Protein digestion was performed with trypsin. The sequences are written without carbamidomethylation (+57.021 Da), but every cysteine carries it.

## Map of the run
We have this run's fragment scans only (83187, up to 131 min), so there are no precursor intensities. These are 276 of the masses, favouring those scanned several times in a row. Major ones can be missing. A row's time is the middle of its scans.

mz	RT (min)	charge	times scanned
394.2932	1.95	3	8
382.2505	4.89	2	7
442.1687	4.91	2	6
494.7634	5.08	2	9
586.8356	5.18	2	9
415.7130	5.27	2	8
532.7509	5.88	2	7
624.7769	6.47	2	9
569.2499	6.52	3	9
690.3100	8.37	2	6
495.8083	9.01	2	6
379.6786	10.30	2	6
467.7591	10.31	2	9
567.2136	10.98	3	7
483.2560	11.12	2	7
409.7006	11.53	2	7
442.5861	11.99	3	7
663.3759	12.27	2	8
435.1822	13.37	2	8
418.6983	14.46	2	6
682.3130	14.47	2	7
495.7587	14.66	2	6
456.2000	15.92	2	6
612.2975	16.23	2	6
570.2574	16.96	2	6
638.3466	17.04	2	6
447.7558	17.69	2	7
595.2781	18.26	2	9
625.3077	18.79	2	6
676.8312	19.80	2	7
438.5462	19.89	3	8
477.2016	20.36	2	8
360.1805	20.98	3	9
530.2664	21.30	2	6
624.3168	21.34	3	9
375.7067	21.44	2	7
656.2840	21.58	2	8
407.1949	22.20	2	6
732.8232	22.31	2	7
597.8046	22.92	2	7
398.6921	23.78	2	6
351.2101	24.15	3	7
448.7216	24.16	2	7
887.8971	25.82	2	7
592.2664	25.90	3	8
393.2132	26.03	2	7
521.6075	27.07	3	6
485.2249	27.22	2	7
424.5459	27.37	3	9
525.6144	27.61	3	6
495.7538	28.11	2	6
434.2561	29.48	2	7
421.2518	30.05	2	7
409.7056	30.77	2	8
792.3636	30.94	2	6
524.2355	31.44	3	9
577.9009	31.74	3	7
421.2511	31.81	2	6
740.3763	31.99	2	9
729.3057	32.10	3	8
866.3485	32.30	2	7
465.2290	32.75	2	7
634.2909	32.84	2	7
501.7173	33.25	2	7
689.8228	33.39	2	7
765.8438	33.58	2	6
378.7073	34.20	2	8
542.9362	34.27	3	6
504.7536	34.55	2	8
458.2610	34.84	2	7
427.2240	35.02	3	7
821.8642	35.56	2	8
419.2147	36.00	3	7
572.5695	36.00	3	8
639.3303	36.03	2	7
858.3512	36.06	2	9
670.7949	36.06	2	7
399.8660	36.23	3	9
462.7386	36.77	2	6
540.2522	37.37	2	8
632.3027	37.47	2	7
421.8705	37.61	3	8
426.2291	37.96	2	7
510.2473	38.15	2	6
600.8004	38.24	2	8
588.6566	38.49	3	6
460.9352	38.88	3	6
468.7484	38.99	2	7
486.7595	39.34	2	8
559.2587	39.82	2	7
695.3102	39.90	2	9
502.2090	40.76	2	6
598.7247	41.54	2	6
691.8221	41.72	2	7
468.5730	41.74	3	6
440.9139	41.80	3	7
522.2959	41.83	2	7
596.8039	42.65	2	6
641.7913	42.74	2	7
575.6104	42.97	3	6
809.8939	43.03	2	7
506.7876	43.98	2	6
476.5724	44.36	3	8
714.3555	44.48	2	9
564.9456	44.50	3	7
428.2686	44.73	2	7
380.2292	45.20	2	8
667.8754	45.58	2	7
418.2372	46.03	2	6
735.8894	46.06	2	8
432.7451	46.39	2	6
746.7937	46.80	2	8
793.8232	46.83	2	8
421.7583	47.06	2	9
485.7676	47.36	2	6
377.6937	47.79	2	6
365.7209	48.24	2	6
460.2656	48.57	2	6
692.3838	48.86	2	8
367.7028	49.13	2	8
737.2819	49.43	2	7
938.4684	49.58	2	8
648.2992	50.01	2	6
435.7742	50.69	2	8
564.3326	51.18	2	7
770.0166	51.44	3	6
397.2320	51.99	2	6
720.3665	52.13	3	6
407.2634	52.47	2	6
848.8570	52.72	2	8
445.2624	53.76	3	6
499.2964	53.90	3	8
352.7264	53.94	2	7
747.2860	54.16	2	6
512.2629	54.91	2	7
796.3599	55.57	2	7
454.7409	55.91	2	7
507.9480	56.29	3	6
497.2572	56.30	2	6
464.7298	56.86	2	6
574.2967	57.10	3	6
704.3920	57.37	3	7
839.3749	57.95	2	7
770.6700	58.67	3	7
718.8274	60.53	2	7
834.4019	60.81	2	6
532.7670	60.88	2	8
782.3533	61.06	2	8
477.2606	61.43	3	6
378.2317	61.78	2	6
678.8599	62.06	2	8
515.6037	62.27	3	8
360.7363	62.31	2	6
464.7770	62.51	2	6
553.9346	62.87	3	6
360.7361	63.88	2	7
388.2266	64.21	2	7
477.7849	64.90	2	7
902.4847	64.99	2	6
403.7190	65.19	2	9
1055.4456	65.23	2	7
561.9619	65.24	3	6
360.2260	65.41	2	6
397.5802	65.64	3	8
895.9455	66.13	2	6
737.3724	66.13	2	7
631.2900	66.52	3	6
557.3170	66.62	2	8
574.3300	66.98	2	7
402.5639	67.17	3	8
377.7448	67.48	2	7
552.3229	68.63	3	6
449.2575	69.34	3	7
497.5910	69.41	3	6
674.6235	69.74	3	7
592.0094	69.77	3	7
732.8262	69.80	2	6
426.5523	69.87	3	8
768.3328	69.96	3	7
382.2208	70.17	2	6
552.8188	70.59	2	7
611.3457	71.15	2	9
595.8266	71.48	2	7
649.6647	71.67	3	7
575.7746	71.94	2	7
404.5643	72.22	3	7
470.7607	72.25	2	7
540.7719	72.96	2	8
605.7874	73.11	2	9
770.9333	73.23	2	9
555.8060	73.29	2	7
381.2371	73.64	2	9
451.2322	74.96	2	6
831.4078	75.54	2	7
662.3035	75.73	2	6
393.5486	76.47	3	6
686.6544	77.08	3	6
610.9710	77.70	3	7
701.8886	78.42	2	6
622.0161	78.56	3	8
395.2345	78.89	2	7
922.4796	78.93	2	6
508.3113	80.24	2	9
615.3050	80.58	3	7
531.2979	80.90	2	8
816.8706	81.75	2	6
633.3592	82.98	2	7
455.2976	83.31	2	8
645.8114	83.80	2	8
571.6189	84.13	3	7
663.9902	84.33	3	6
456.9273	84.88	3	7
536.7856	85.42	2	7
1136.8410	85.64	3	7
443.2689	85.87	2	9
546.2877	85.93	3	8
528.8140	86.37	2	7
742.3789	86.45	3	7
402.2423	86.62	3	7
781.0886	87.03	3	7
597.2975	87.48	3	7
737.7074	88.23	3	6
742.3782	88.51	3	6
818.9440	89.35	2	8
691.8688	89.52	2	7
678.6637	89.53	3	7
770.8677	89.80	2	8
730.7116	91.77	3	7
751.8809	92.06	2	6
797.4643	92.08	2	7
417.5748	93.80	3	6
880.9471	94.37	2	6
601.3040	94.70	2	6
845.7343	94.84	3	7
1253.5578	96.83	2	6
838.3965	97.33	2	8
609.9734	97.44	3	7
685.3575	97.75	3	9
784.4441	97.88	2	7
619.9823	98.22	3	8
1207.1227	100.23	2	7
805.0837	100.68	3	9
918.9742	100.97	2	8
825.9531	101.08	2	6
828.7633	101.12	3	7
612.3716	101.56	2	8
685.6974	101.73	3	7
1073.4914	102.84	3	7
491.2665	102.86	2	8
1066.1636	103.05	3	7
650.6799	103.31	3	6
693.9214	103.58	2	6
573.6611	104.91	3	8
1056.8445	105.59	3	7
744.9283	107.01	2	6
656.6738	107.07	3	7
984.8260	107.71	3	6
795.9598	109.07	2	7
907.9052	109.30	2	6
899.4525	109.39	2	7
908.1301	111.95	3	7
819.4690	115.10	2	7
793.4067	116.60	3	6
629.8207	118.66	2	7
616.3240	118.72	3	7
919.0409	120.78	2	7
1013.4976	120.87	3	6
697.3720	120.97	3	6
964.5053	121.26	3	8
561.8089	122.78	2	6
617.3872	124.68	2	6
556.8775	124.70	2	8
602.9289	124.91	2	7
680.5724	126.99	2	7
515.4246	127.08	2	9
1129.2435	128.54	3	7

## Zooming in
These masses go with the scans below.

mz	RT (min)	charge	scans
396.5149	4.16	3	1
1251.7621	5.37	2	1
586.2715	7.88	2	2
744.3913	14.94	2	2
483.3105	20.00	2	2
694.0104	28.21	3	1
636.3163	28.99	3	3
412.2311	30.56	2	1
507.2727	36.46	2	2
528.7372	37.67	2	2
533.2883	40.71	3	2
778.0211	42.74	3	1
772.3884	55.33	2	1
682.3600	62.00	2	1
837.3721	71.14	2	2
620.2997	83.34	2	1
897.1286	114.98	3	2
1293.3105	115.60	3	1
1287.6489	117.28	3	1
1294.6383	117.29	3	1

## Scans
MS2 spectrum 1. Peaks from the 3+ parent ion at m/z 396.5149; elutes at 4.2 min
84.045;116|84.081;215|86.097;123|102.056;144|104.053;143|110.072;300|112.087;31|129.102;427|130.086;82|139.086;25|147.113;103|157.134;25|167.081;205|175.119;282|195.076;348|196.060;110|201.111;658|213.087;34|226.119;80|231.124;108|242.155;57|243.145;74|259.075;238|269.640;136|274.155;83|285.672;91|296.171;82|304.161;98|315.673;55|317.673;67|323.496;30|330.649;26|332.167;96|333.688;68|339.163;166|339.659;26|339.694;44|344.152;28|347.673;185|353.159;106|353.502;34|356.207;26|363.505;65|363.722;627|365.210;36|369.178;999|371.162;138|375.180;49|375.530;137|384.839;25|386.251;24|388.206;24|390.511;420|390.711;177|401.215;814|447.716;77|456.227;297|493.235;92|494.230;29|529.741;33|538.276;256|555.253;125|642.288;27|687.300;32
Identified fragments: 175.119: y1 +R, 304.161: y2 +E, 401.215: y3 +P, 201.111: y3(2+), 538.276: y4 +H, 269.640: y4(2+), 333.688: y5(2+) +K, 390.711: y6(2+) +N, 456.227: y7(2+) +M, 529.741: y8(2+) +M[Oxidation], 353.502: y8(3+), 447.716: y7-17(2+), 213.087: b2-64, 259.075: b2-18, 102.056: a1, 375.180: parent-64(3+), 390.511: parent-18(3+), 243.145: int. NK, 84.045: E-18 immonium, 84.081: K-17 immonium, 104.053: M immonium, 110.072: H immonium, 112.087: R-17 immonium
Peptide call: EM[Oxidation]MNKHPER, 98%

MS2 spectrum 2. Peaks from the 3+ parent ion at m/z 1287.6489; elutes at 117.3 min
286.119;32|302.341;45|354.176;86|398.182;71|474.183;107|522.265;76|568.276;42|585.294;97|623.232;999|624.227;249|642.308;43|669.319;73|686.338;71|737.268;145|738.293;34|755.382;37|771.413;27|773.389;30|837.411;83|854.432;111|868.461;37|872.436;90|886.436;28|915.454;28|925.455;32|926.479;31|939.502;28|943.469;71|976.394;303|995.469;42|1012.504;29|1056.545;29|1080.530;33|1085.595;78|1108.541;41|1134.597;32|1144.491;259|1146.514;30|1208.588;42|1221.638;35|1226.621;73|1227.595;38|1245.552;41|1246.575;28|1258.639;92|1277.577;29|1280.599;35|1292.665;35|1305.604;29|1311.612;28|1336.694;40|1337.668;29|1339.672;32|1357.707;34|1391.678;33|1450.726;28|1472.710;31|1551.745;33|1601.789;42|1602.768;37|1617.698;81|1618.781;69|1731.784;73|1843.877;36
Identified fragments: 623.232: y6, 737.268: y7 +N, 976.394: y10 +PAA, 1144.491: y12 +PA, 1245.552: y13 +T, 1617.698: y16 +KED, 1843.877: y18 +II, 585.294: b6, 686.338: b7 +T, 773.389: b8 +S, 872.436: b9 +V, 943.469: b10 +A, 1357.707: b14, 1450.726: y29-17(2+), 568.276: b6-17, 669.319: b7-17, 755.382: b8-18, 854.432: b9-18, 925.455: b10-18, 1012.504: b11-18, 1226.621: b13-18, 1227.595: b13-17, 286.119: int. PGM, 354.176: int. PAAN, 474.183: int. PGMGM, 522.265: int. PAPAAN
Peptide call: SALQNATSVASTLLTTESAVAIIKEDTPAPAANPGMGMM as its M+1 isotope, 90%

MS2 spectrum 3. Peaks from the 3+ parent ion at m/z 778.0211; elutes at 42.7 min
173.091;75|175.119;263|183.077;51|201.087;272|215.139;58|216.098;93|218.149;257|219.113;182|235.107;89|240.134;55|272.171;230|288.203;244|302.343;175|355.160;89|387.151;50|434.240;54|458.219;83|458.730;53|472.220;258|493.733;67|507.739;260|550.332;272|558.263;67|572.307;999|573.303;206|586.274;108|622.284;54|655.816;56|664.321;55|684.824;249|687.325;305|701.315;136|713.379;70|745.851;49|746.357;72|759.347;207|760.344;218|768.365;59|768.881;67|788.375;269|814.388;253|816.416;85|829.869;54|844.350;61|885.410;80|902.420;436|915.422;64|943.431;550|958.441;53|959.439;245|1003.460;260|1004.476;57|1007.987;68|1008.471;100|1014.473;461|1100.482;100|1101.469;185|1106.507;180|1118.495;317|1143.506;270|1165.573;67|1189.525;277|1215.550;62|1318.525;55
Identified fragments: 218.149: y2 +AK, 572.307: y5 +PQE, 687.325: y6 +D, 788.375: y7 +T, 902.420: y8 +N, 1003.460: y9 +T, 1118.495: y10 +D, 1189.525: y11 +A, 586.274: b6, 701.315: b7 +D, 814.388: b8 +L, 943.431: b9 +E, 472.220: b9(2+), 1014.473: b10 +A, 507.739: b10(2+), 1143.506: b11 +E, 458.219: y4-17, 1100.482: y10-18, 1101.469: y10-17, 173.091: int. EA-28, 183.077: int. EA-18, 201.087: int. EA, 216.098: int. TN, 355.160: int. PQE, 387.151: int. AEAD
Peptide call: VGGKEDDLEAEADTNTDPQEAK, 99%

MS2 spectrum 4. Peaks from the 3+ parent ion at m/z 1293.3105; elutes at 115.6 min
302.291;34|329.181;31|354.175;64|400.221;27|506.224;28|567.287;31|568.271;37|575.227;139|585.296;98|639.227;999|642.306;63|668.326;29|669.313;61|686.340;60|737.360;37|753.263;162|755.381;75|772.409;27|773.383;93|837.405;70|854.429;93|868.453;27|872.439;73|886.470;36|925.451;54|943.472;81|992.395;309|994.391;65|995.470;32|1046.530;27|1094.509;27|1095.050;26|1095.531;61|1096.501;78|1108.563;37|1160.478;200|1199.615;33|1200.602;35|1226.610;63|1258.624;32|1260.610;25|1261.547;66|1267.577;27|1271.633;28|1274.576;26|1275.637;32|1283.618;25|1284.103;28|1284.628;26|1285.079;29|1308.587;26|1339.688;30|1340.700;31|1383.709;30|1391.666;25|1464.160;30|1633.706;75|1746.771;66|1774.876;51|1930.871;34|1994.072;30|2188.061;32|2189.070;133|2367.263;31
Identified fragments: 639.227: y6, 753.263: y7 +N, 992.395: y10 +PAA, 1160.478: y12 +PA, 1261.547: y13 +T, 1633.706: y16 +KED, 1746.771: y17 +I, 1930.871: y19 +AI, 2188.061: y22 +SAV, 1094.509: y22(2+), 400.221: b4, 585.296: b6 +NA, 686.340: b7 +T, 773.383: b8 +S, 872.439: b9 +V, 943.472: b10 +A, 567.287: b6-18, 568.271: b6-17, 668.326: b7-18, 669.313: b7-17, 755.381: b8-18, 854.429: b9-18, 925.451: b10-18, 1226.610: b13-18, 1339.688: b14-18, 1340.700: b14-17, 329.181: int. SAVA, 354.175: int. PAAN, 2189.070: y22 iso1
Peptide call: SALQNATSVASTLLTTESAVAIIKEDTPAPAANP[Oxidation]GMGMM as its M+2 isotope, 30% / SALQNATSVASTLLTTESAVAIIKEDTPAPAANPGM[Oxidation]GMM as its M+2 isotope, 25% / SALQNATSVASTLLTTESAVAIIKEDTPAPAANPGMGM[Oxidation]M as its M+2 isotope, 20% / SALQNATSVASTLLTTESAVAIIKEDTPAPAANPGMGMM[Oxidation] as its M+2 isotope, 10%

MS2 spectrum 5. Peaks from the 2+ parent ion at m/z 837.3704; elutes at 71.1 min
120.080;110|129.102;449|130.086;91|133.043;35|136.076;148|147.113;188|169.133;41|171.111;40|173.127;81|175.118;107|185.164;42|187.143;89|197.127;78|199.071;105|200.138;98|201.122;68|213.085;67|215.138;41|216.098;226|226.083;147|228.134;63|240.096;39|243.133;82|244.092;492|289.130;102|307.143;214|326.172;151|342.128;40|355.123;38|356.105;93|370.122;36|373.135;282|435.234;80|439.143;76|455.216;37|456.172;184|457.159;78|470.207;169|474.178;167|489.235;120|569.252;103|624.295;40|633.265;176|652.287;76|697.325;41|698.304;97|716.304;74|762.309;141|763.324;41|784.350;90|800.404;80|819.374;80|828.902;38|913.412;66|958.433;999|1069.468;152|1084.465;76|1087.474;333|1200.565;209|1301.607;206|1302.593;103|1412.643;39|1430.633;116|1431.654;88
Identified fragments: none made
Peptide call: no confident match

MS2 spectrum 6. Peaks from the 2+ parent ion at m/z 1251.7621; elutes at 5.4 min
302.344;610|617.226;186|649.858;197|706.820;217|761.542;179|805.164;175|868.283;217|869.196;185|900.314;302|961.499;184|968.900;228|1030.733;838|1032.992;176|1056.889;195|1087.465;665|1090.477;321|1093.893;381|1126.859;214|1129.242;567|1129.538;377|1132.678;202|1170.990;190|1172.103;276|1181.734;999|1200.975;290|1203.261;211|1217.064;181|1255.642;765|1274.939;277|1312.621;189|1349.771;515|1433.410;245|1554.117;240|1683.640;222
Identified fragments: none made
Peptide call: no peptide assigned

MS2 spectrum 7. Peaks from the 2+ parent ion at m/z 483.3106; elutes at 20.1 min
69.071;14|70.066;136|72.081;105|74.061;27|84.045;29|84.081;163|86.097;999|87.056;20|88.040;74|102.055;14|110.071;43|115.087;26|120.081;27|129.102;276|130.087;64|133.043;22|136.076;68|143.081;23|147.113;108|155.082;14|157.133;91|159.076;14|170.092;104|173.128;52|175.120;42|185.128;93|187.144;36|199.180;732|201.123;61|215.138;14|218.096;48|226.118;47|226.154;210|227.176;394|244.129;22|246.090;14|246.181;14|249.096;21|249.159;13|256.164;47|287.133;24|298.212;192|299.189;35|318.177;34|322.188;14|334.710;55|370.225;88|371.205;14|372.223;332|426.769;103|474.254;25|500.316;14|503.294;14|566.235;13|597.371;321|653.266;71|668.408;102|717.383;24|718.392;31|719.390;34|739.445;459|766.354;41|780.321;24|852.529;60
Identified fragments: 147.113: y1 +K, 372.223: y3 +PQ, 500.316: y4 +K, 597.371: y5 +P, 299.189: y5(2+), 668.408: y6 +A, 334.710: y6(2+), 739.445: y7 +A, 370.225: y7(2+), 852.529: y8 +L, 426.769: y8(2+), 227.176: b2 +IL, 298.212: b3 +A, 129.102: y1-18, 130.087: y1-17, 199.180: a2, 115.087: int. AA-28, 143.081: int. AA, 157.133: int. LA-28, 185.128: int. LA, 226.118: int. PQ, 226.154: int. PK, 256.164: int. LAA, 70.066: P immonium, 84.045: Q-17 immonium, 84.081: K-17 immonium, 86.097: L/I immonium
Peptide call: ILAAPKPQK, 95%

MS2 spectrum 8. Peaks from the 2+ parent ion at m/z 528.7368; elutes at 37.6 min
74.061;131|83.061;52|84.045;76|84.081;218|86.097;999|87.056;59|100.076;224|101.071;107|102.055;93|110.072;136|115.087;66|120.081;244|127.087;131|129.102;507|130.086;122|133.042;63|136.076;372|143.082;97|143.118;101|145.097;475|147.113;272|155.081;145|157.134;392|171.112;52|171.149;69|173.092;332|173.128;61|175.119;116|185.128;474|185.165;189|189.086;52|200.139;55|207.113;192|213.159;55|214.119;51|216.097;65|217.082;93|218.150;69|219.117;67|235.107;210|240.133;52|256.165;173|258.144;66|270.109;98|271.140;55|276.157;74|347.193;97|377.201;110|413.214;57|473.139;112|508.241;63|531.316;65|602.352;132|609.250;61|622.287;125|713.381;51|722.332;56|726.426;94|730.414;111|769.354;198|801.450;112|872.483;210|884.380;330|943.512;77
Identified fragments: 147.113: y1 +K, 276.157: y2 +E, 377.201: y3 +T, 508.241: y4 +M, 622.287: y5 +N, 769.354: y6 +F, 884.380: y7 +D, 173.092: b2 +AT, 129.102: y1-18, 130.086: y1-17, 258.144: y2-18, 155.081: b2-18, 270.109: b3-18, 145.097: a2, 74.061: T immonium, 84.045: E-18 immonium, 84.081: K-17 immonium, 87.056: N immonium, 102.055: E immonium, 120.081: F immonium
Peptide call: ATDFNMTEK, 99%
Probably mixed in: LAAAQAAIAEK/2 at m/z 528.81, with 185.128: b2, 256.165: b3, 347.193: y3, 531.316: y5, 602.352: y6, 801.450: y8, 872.483: y9

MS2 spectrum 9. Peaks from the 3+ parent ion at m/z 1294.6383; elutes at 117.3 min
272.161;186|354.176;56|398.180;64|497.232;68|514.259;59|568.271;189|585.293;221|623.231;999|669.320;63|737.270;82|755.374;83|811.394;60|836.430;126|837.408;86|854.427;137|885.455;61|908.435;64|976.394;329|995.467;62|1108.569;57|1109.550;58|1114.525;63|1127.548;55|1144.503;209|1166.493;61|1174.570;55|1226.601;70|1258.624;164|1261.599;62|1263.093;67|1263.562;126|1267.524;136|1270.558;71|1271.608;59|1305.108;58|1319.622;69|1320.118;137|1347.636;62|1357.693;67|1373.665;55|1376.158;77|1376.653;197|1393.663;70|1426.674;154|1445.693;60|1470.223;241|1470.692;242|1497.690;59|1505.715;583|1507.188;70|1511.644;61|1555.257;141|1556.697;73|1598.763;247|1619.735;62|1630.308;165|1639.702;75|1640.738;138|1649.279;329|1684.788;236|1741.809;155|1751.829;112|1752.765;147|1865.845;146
Identified fragments: 623.231: y6, 737.270: y7 +N, 976.394: y10 +PAA, 1144.503: y12 +PA, 1639.702: y16, 1752.765: y17 +I, 1865.845: y18 +I, 1263.093: y25(2+), 1319.622: y26(2+) +L, 1376.158: y27(2+) +L, 1426.674: y28(2+) +T, 1470.223: y29(2+) +S, 1505.715: y30(2+) +A, 1555.257: y31(2+) +V, 1598.763: y32(2+) +S, 1649.279: y33(2+) +T, 1684.788: y34(2+) +A, 1741.809: y35(2+) +N, 272.161: b3 +SAL, 514.259: b5 +QN, 585.293: b6 +A, 1630.308: b33(2+), 497.232: b5-17, 568.271: b6-17, 669.320: b7-17, 755.374: b8-18, 854.427: b9-18, 1114.525: b12-17, 354.176: int. PAAN, 1320.118: y26(2+) iso1, 1376.653: y27(2+) iso1
Peptide call: SALQNATSVASTLLTTESAVAIIKEDTPAPAANPGMGMM and a sodium ion in place of a proton (+21.982 Da), position not fixed by the fragments, 40%

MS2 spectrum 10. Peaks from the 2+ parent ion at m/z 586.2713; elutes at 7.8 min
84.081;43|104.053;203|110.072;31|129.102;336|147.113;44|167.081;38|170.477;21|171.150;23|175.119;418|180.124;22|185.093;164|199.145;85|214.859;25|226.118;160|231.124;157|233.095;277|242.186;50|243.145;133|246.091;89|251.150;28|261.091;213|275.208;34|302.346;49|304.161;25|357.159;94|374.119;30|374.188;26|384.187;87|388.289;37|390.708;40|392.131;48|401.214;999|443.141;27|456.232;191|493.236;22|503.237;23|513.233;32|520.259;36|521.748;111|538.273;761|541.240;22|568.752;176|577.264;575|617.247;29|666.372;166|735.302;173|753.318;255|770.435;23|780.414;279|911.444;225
Compared with scan 1, this peptide measures about 15.99 Da lighter. Recurring here: that scan's y1, y2, y3, y4, y6(2+) and y7(2+). Shifted by that mass, divided by the ion's charge: that scan's y8(2+) to 521.748.
Identified fragments: 175.119: y1 +R, 304.161: y2 +E, 401.214: y3 +P, 538.273: y4 +H, 666.372: y5 +K, 780.414: y6 +N, 390.708: y6(2+), 911.444: y7 +M, 456.232: y7(2+), 521.748: y8(2+) +M, 261.091: b2 +EM, 392.131: b3 +M, 384.187: y3-17, 520.259: y4-18, 513.233: y8-17(2+), 374.119: b3-18, 617.247: b5-17, 753.318: b6-18, 233.095: a2, 577.264: parent-18(2+), 243.145: int. NK, 246.091: int. MN, 374.188: int. MNK, 84.081: K-17 immonium, 104.053: M immonium, 110.072: H immonium
Peptide call: EMMNKHPER, 99%

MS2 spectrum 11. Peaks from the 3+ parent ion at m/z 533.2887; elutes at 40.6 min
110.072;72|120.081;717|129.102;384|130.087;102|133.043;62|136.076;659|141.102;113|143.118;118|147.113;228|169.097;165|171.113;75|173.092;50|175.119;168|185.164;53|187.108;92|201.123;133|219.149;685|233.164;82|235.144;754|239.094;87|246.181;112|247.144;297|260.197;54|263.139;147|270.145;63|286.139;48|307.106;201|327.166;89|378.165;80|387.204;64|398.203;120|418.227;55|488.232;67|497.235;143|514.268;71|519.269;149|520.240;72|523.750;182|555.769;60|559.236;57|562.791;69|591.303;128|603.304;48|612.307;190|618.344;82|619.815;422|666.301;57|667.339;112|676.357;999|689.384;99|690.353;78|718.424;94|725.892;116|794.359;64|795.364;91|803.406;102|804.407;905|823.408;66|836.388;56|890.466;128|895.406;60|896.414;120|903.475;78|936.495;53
Identified fragments: 147.113: y1 +K, 718.424: y7, 890.466: y9 +GD, 514.268: y10(2+) +H, 562.791: y11(2+) +P, 591.303: y12(2+) +G, 676.357: y14(2+) +IG, 725.892: y15(2+) +V, 247.144: b2 +FV, 619.815: b13(2+), 129.102: y1-18, 130.087: y1-17, 219.149: a2, 110.072: H immonium, 120.081: F immonium
Peptide call: FVIGGPHGDSGLTGRK, 99%

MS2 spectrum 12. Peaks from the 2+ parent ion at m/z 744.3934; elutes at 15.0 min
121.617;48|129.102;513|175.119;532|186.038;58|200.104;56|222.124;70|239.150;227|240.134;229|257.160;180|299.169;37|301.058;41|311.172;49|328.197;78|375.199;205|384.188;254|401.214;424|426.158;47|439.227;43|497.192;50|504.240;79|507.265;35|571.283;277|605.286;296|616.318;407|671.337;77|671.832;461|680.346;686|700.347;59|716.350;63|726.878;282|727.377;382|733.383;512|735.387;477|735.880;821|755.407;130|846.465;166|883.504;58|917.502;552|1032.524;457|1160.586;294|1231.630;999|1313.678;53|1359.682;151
Identified fragments: 175.119: y1 +R, 375.199: y3 +AE, 504.240: y4 +E, 605.286: y5 +T, 733.383: y6 +K, 846.465: y7 +I, 917.502: y8 +A, 1032.524: y9 +D, 1160.586: y10 +Q, 1231.630: y11 +A, 616.318: y11(2+), 1359.682: y12 +Q, 680.346: y12(2+), 257.160: b2 +KQ, 328.197: b3 +A, 571.283: b5 +QD, 755.407: b7 +AI, 883.504: b8 +K, 1313.678: b12, 716.350: y6-17, 671.337: y12-18(2+), 671.832: y12-17(2+), 239.150: b2-18, 240.134: b2-17, 311.172: b3-17, 439.227: b4-17, 735.387: parent-18(2+), 735.880: parent-17(2+), 200.104: int. QA
Peptide call: KQAQDAIKTEAER, 99%

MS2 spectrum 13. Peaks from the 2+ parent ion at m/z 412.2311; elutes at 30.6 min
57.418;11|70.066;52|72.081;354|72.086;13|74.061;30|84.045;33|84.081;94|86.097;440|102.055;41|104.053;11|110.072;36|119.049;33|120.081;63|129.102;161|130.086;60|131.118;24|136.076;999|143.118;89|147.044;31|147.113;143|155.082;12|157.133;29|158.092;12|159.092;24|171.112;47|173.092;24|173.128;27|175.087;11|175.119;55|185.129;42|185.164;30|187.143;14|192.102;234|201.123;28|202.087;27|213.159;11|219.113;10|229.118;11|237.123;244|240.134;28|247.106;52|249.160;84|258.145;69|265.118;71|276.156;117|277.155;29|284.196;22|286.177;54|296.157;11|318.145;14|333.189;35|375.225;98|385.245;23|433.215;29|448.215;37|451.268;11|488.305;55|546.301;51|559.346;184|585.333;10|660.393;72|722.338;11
Identified fragments: 147.113: y1 +K, 276.156: y2 +E, 375.225: y3 +V, 488.305: y4 +L, 559.346: y5 +A, 660.393: y6 +T, 265.118: b2 +YT, 129.102: y1-18, 130.086: y1-17, 258.145: y2-18, 247.106: b2-18, 318.145: b3-18, 237.123: a2, 155.082: int. TA-18, 157.133: int. AL-28, 173.092: int. TA, 185.129: int. AL, 185.164: int. LV-28, 201.123: int. VE-28, 213.159: int. LV, 229.118: int. VE, 284.196: int. ALV, 286.177: int. TAL, 385.245: int. TALV, 72.081: V immonium, 74.061: T immonium, 84.045: E-18 immonium, 84.081: K-17 immonium, 86.097: L/I immonium, 102.055: E immonium, 136.076: Y immonium
Peptide call: YTALVEK, 98%

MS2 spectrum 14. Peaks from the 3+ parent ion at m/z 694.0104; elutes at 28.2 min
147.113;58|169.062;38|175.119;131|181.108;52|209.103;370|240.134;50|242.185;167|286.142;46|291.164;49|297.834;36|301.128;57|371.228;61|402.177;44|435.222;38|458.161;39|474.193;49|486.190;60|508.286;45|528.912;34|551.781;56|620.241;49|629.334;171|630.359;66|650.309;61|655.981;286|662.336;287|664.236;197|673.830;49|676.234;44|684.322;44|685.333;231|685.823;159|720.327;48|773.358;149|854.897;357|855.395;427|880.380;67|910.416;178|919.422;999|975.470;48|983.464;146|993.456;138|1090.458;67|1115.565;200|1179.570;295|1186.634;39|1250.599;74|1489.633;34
Identified fragments: 147.113: y1 +K, 291.164: y3 +GS, 720.327: y6 +YHE, 773.358: y14(2+), 854.897: y15(2+) +Y, 919.422: y16(2+) +E, 983.464: y17(2+) +K, 655.981: y17(3+), 242.185: b2 +IK, 371.228: b3 +E, 910.416: y16-18(2+), 855.395: y15(2+) iso1
Peptide call: IKEYAERVPGSEYHEGSK as its M+1 isotope, 90%

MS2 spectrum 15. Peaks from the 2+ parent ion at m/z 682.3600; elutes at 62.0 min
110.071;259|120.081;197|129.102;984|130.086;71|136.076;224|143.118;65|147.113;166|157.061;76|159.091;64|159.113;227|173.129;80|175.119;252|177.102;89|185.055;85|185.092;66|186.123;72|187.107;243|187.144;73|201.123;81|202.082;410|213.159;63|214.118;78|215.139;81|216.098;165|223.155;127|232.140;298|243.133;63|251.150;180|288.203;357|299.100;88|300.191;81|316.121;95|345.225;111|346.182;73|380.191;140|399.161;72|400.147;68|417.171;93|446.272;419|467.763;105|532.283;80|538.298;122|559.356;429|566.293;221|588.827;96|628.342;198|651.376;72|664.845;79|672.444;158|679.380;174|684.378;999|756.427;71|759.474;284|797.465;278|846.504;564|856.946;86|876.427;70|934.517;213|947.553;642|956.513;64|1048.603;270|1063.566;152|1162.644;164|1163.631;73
Identified fragments: 175.119: y1 +R, 232.140: y2 +G, 345.225: y3 +I, 446.272: y4 +T, 559.356: y5 +I, 672.444: y6 +I, 759.474: y7 +S, 846.504: y8 +S, 947.553: y9 +T, 1048.603: y10 +T, 1162.644: y11 +N, 202.082: b2 +SN, 417.171: b4 +NT, 185.055: b2-17, 299.100: b3-17, 399.161: b4-18, 400.147: b4-17
Peptide call: SNNTTSSIITIGR, 99%

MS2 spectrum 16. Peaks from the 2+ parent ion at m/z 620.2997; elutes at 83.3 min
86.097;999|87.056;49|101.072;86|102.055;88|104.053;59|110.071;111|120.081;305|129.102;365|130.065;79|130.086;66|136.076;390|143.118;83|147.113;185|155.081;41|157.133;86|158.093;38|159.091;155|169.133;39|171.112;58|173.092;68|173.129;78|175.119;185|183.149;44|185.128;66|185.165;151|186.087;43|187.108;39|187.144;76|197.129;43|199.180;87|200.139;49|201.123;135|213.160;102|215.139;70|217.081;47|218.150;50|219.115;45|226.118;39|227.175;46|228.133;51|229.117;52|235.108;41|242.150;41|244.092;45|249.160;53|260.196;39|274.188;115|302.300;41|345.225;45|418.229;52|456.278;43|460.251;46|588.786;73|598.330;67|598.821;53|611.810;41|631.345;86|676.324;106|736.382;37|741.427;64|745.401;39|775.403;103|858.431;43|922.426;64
Identified fragments: 175.119: y1 +R, 345.225: y3 +IG, 460.251: y4 +D, 676.324: y6 +TD, 775.403: y7 +V, 922.426: y8 +M[Oxidation], 158.093: y1-17, 858.431: y8-64, 86.097: L/I immonium, 104.053: M immonium, 120.081: F immonium
Peptide call: FGIM[Oxidation]VTDDIGR, 65%

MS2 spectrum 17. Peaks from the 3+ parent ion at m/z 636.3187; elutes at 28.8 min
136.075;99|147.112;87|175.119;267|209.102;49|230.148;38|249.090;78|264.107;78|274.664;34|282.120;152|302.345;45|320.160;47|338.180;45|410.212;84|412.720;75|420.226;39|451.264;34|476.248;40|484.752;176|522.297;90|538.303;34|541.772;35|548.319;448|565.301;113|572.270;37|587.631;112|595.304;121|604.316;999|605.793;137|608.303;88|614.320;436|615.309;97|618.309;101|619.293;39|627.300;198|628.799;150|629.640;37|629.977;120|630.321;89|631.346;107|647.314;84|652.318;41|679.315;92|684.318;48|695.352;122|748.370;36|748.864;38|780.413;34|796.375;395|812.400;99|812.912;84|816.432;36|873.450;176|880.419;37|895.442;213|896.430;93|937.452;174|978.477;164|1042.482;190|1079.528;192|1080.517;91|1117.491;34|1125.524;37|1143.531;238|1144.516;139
Identified fragments: 175.119: y1 +R, 338.180: y2 +Y, 451.264: y3 +L, 548.319: y4 +P, 274.664: y4(2+), 695.352: y5 +M[Oxidation], 880.419: y7 +GQ, 937.452: y8 +G, 684.318: y12(2+), 748.370: y13(2+) +K, 587.631: y15(3+) +HK, 282.120: b3 +SGH, 410.212: b4 +K, 538.303: b5 +K, 420.226: b8(2+) +PGF, 484.752: b9(2+) +E, 541.772: b11(2+) +GG, 605.793: b12(2+) +Q, 679.315: b13(2+) +M[Oxidation], 816.432: y7-64, 873.450: y8-64, 652.318: y12-64(2+), 264.107: b3-18, 614.320: parent-64(3+), 629.640: parent-18(3+), 629.977: parent-17(3+), 136.075: Y immonium
Peptide call: SGHKKPGFEGGQM[Oxidation]PLYR as its M+2 isotope, 99%

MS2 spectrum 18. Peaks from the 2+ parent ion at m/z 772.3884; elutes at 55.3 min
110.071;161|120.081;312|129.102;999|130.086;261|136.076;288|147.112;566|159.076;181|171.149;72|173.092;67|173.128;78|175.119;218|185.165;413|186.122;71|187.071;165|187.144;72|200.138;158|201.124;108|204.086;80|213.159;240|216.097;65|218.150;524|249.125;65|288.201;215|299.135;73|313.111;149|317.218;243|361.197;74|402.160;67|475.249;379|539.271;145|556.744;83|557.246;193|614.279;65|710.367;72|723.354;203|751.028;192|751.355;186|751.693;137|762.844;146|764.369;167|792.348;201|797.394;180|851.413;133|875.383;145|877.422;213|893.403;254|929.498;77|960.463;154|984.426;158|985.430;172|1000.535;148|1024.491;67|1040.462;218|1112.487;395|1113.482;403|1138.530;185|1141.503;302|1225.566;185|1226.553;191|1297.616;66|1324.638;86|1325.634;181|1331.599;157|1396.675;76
Identified fragments: 147.112: y1 +K, 710.367: y6, 797.394: y7 +S, 960.463: y8 +Y, 1331.599: y11 +ENQ, 213.159: b2 +IV, 129.102: y1-18, 130.086: y1-17, 185.165: a2, 136.076: Y immonium
Peptide call: IVENQYSGITYEK, 70%

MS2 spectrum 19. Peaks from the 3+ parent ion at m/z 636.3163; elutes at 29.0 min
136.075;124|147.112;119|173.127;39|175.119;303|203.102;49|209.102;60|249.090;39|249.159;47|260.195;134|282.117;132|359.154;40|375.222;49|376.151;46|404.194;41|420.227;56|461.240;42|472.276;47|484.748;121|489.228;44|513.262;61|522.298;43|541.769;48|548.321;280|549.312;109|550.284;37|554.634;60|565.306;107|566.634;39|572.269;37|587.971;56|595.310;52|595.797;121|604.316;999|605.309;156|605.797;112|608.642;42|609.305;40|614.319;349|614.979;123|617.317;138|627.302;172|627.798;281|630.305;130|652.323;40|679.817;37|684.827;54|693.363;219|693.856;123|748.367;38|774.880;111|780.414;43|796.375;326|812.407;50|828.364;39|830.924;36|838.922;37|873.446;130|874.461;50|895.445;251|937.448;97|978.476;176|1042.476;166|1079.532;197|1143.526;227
Identified fragments: 175.119: y1 +R, 548.321: y4 +PLY, 937.448: y8, 748.367: y13(2+), 812.407: y14(2+) +K, 282.117: b3 +SGH, 420.227: b8(2+), 484.748: b9(2+) +E, 513.262: b10(2+) +G, 541.769: b11(2+) +G, 605.797: b12(2+) +Q, 873.446: y8-64, 780.414: y14-64(2+), 614.319: parent-64(3+), 136.075: Y immonium
Peptide call: SGHKKPGFEGGQM[Oxidation]PLYR as its M+2 isotope, 90%

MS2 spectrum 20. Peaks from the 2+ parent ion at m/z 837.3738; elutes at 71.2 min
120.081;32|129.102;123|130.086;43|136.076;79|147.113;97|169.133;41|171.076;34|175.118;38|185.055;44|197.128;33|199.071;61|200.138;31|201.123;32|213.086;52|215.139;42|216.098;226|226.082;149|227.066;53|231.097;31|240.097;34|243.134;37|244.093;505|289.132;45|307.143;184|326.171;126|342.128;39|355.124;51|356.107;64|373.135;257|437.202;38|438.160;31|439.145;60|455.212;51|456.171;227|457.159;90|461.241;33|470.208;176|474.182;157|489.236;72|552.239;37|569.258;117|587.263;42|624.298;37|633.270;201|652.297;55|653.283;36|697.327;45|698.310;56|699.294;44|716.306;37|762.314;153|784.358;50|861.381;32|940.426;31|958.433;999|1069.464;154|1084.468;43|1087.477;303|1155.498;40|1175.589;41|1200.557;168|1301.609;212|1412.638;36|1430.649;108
Identified fragments: none made
Peptide call: no reliable match

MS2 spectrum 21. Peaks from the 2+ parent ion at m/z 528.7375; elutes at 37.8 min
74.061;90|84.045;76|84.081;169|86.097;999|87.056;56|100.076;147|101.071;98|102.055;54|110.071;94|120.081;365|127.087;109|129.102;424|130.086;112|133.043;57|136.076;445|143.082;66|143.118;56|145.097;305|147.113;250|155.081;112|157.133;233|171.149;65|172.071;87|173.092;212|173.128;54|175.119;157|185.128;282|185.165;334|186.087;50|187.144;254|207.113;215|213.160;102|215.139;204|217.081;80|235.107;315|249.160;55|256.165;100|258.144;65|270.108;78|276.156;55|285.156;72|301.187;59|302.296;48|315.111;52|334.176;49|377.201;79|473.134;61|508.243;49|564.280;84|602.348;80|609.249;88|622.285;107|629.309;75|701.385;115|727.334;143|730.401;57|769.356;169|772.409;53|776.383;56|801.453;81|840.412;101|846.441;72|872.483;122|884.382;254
Same precursor as scan 8 and at about the same time. The peaks in common include that scan's b2, y1, y2, y3, y4, y5, y6 and y7.
Identified fragments: 147.113: y1 +K, 276.156: y2 +E, 377.201: y3 +T, 508.243: y4 +M, 622.285: y5 +N, 769.356: y6 +F, 884.382: y7 +D, 173.092: b2 +AT, 129.102: y1-18, 130.086: y1-17, 258.144: y2-18, 155.081: b2-18, 270.108: b3-18, 145.097: a2, 74.061: T immonium, 84.045: E-18 immonium, 84.081: K-17 immonium, 87.056: N immonium, 102.055: E immonium, 120.081: F immonium
Peptide call: ATDFNMTEK, 99%

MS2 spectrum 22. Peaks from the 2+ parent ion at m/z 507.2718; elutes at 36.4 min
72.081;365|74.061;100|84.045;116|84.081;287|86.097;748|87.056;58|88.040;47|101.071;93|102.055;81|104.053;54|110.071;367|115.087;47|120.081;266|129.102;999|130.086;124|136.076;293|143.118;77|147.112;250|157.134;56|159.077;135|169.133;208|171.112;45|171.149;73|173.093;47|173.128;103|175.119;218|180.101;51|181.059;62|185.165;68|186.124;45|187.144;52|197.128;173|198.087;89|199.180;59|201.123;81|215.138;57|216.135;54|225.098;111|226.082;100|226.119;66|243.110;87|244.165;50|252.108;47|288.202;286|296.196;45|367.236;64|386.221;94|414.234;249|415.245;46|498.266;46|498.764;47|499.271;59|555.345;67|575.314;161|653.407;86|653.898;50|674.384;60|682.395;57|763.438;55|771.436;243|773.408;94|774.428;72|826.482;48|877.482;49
Identified fragments: 175.119: y1 +R, 288.202: y2 +L, 575.314: y5 +ATD, 674.384: y6 +V, 771.436: y7 +P, 386.221: y7(2+), 243.110: b2 +QN, 225.098: b2-18, 226.082: b2-17, 101.071: a1, 498.266: parent-18(2+), 498.764: parent-17(2+), 72.081: V immonium, 74.061: T immonium, 84.045: Q-17 immonium, 86.097: L/I immonium, 87.056: N immonium, 88.040: D immonium
Peptide call: QNPVATDLR, 99%

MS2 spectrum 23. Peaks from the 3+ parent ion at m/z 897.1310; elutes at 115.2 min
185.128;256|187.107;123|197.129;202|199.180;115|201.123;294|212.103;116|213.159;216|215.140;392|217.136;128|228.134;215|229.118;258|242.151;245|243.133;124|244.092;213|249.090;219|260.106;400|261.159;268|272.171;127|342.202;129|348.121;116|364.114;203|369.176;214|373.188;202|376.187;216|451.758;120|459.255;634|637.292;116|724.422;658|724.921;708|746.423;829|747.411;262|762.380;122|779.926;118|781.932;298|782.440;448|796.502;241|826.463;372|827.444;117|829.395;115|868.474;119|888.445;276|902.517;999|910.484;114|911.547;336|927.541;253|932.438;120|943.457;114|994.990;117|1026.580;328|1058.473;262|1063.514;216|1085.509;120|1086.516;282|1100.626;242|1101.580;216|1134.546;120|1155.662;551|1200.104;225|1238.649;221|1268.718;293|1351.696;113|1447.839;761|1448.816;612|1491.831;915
Identified fragments: 826.463: y7, 1491.831: y14, 746.423: y14(2+), 781.932: y15(2+) +A, 249.090: b2 +M[Oxidation]T, 364.114: b3 +D, 1063.514: b10-64, 1134.546: b11-64, 782.440: y15(2+) iso1
Peptide call: M[Oxidation]TDFGAFVELAPGVDALLHVSQISR, 60%

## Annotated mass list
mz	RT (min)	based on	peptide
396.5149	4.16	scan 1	EM[Oxidation]MNKHPER
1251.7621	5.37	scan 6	unlabelled
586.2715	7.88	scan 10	EMMNKHPER
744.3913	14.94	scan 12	KQAQDAIKTEAER
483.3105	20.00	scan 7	ILAAPKPQK
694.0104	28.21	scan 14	IKEYAERVPGSEYHEGSK as its M+1 isotope
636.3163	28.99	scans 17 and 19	SGHKKPGFEGGQM[Oxidation]PLYR as its M+2 isotope
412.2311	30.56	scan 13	YTALVEK
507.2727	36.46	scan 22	QNPVATDLR
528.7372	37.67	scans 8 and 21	ATDFNMTEK
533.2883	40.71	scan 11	FVIGGPHGDSGLTGRK
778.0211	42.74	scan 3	VGGKEDDLEAEADTNTDPQEAK
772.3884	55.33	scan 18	IVENQYSGITYEK (uncertain)
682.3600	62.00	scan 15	SNNTTSSIITIGR
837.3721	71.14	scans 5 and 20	unlabelled
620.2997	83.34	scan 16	FGIM[Oxidation]VTDDIGR (uncertain)
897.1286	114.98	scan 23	M[Oxidation]TDFGAFVELAPGVDALLHVSQISR (uncertain)
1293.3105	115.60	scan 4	SALQNATSVASTLLTTESAVAIIKEDTPAPAANP[Oxidation]GMGMM as its M+2 isotope (site uncertain)
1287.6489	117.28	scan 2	SALQNATSVASTLLTTESAVAIIKEDTPAPAANPGMGMM as its M+1 isotope
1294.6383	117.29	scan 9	SALQNATSVASTLLTTESAVAIIKEDTPAPAANPGMGMM and a sodium ion in place of a proton (+21.982 Da), position not fixed by the fragments (only a guess)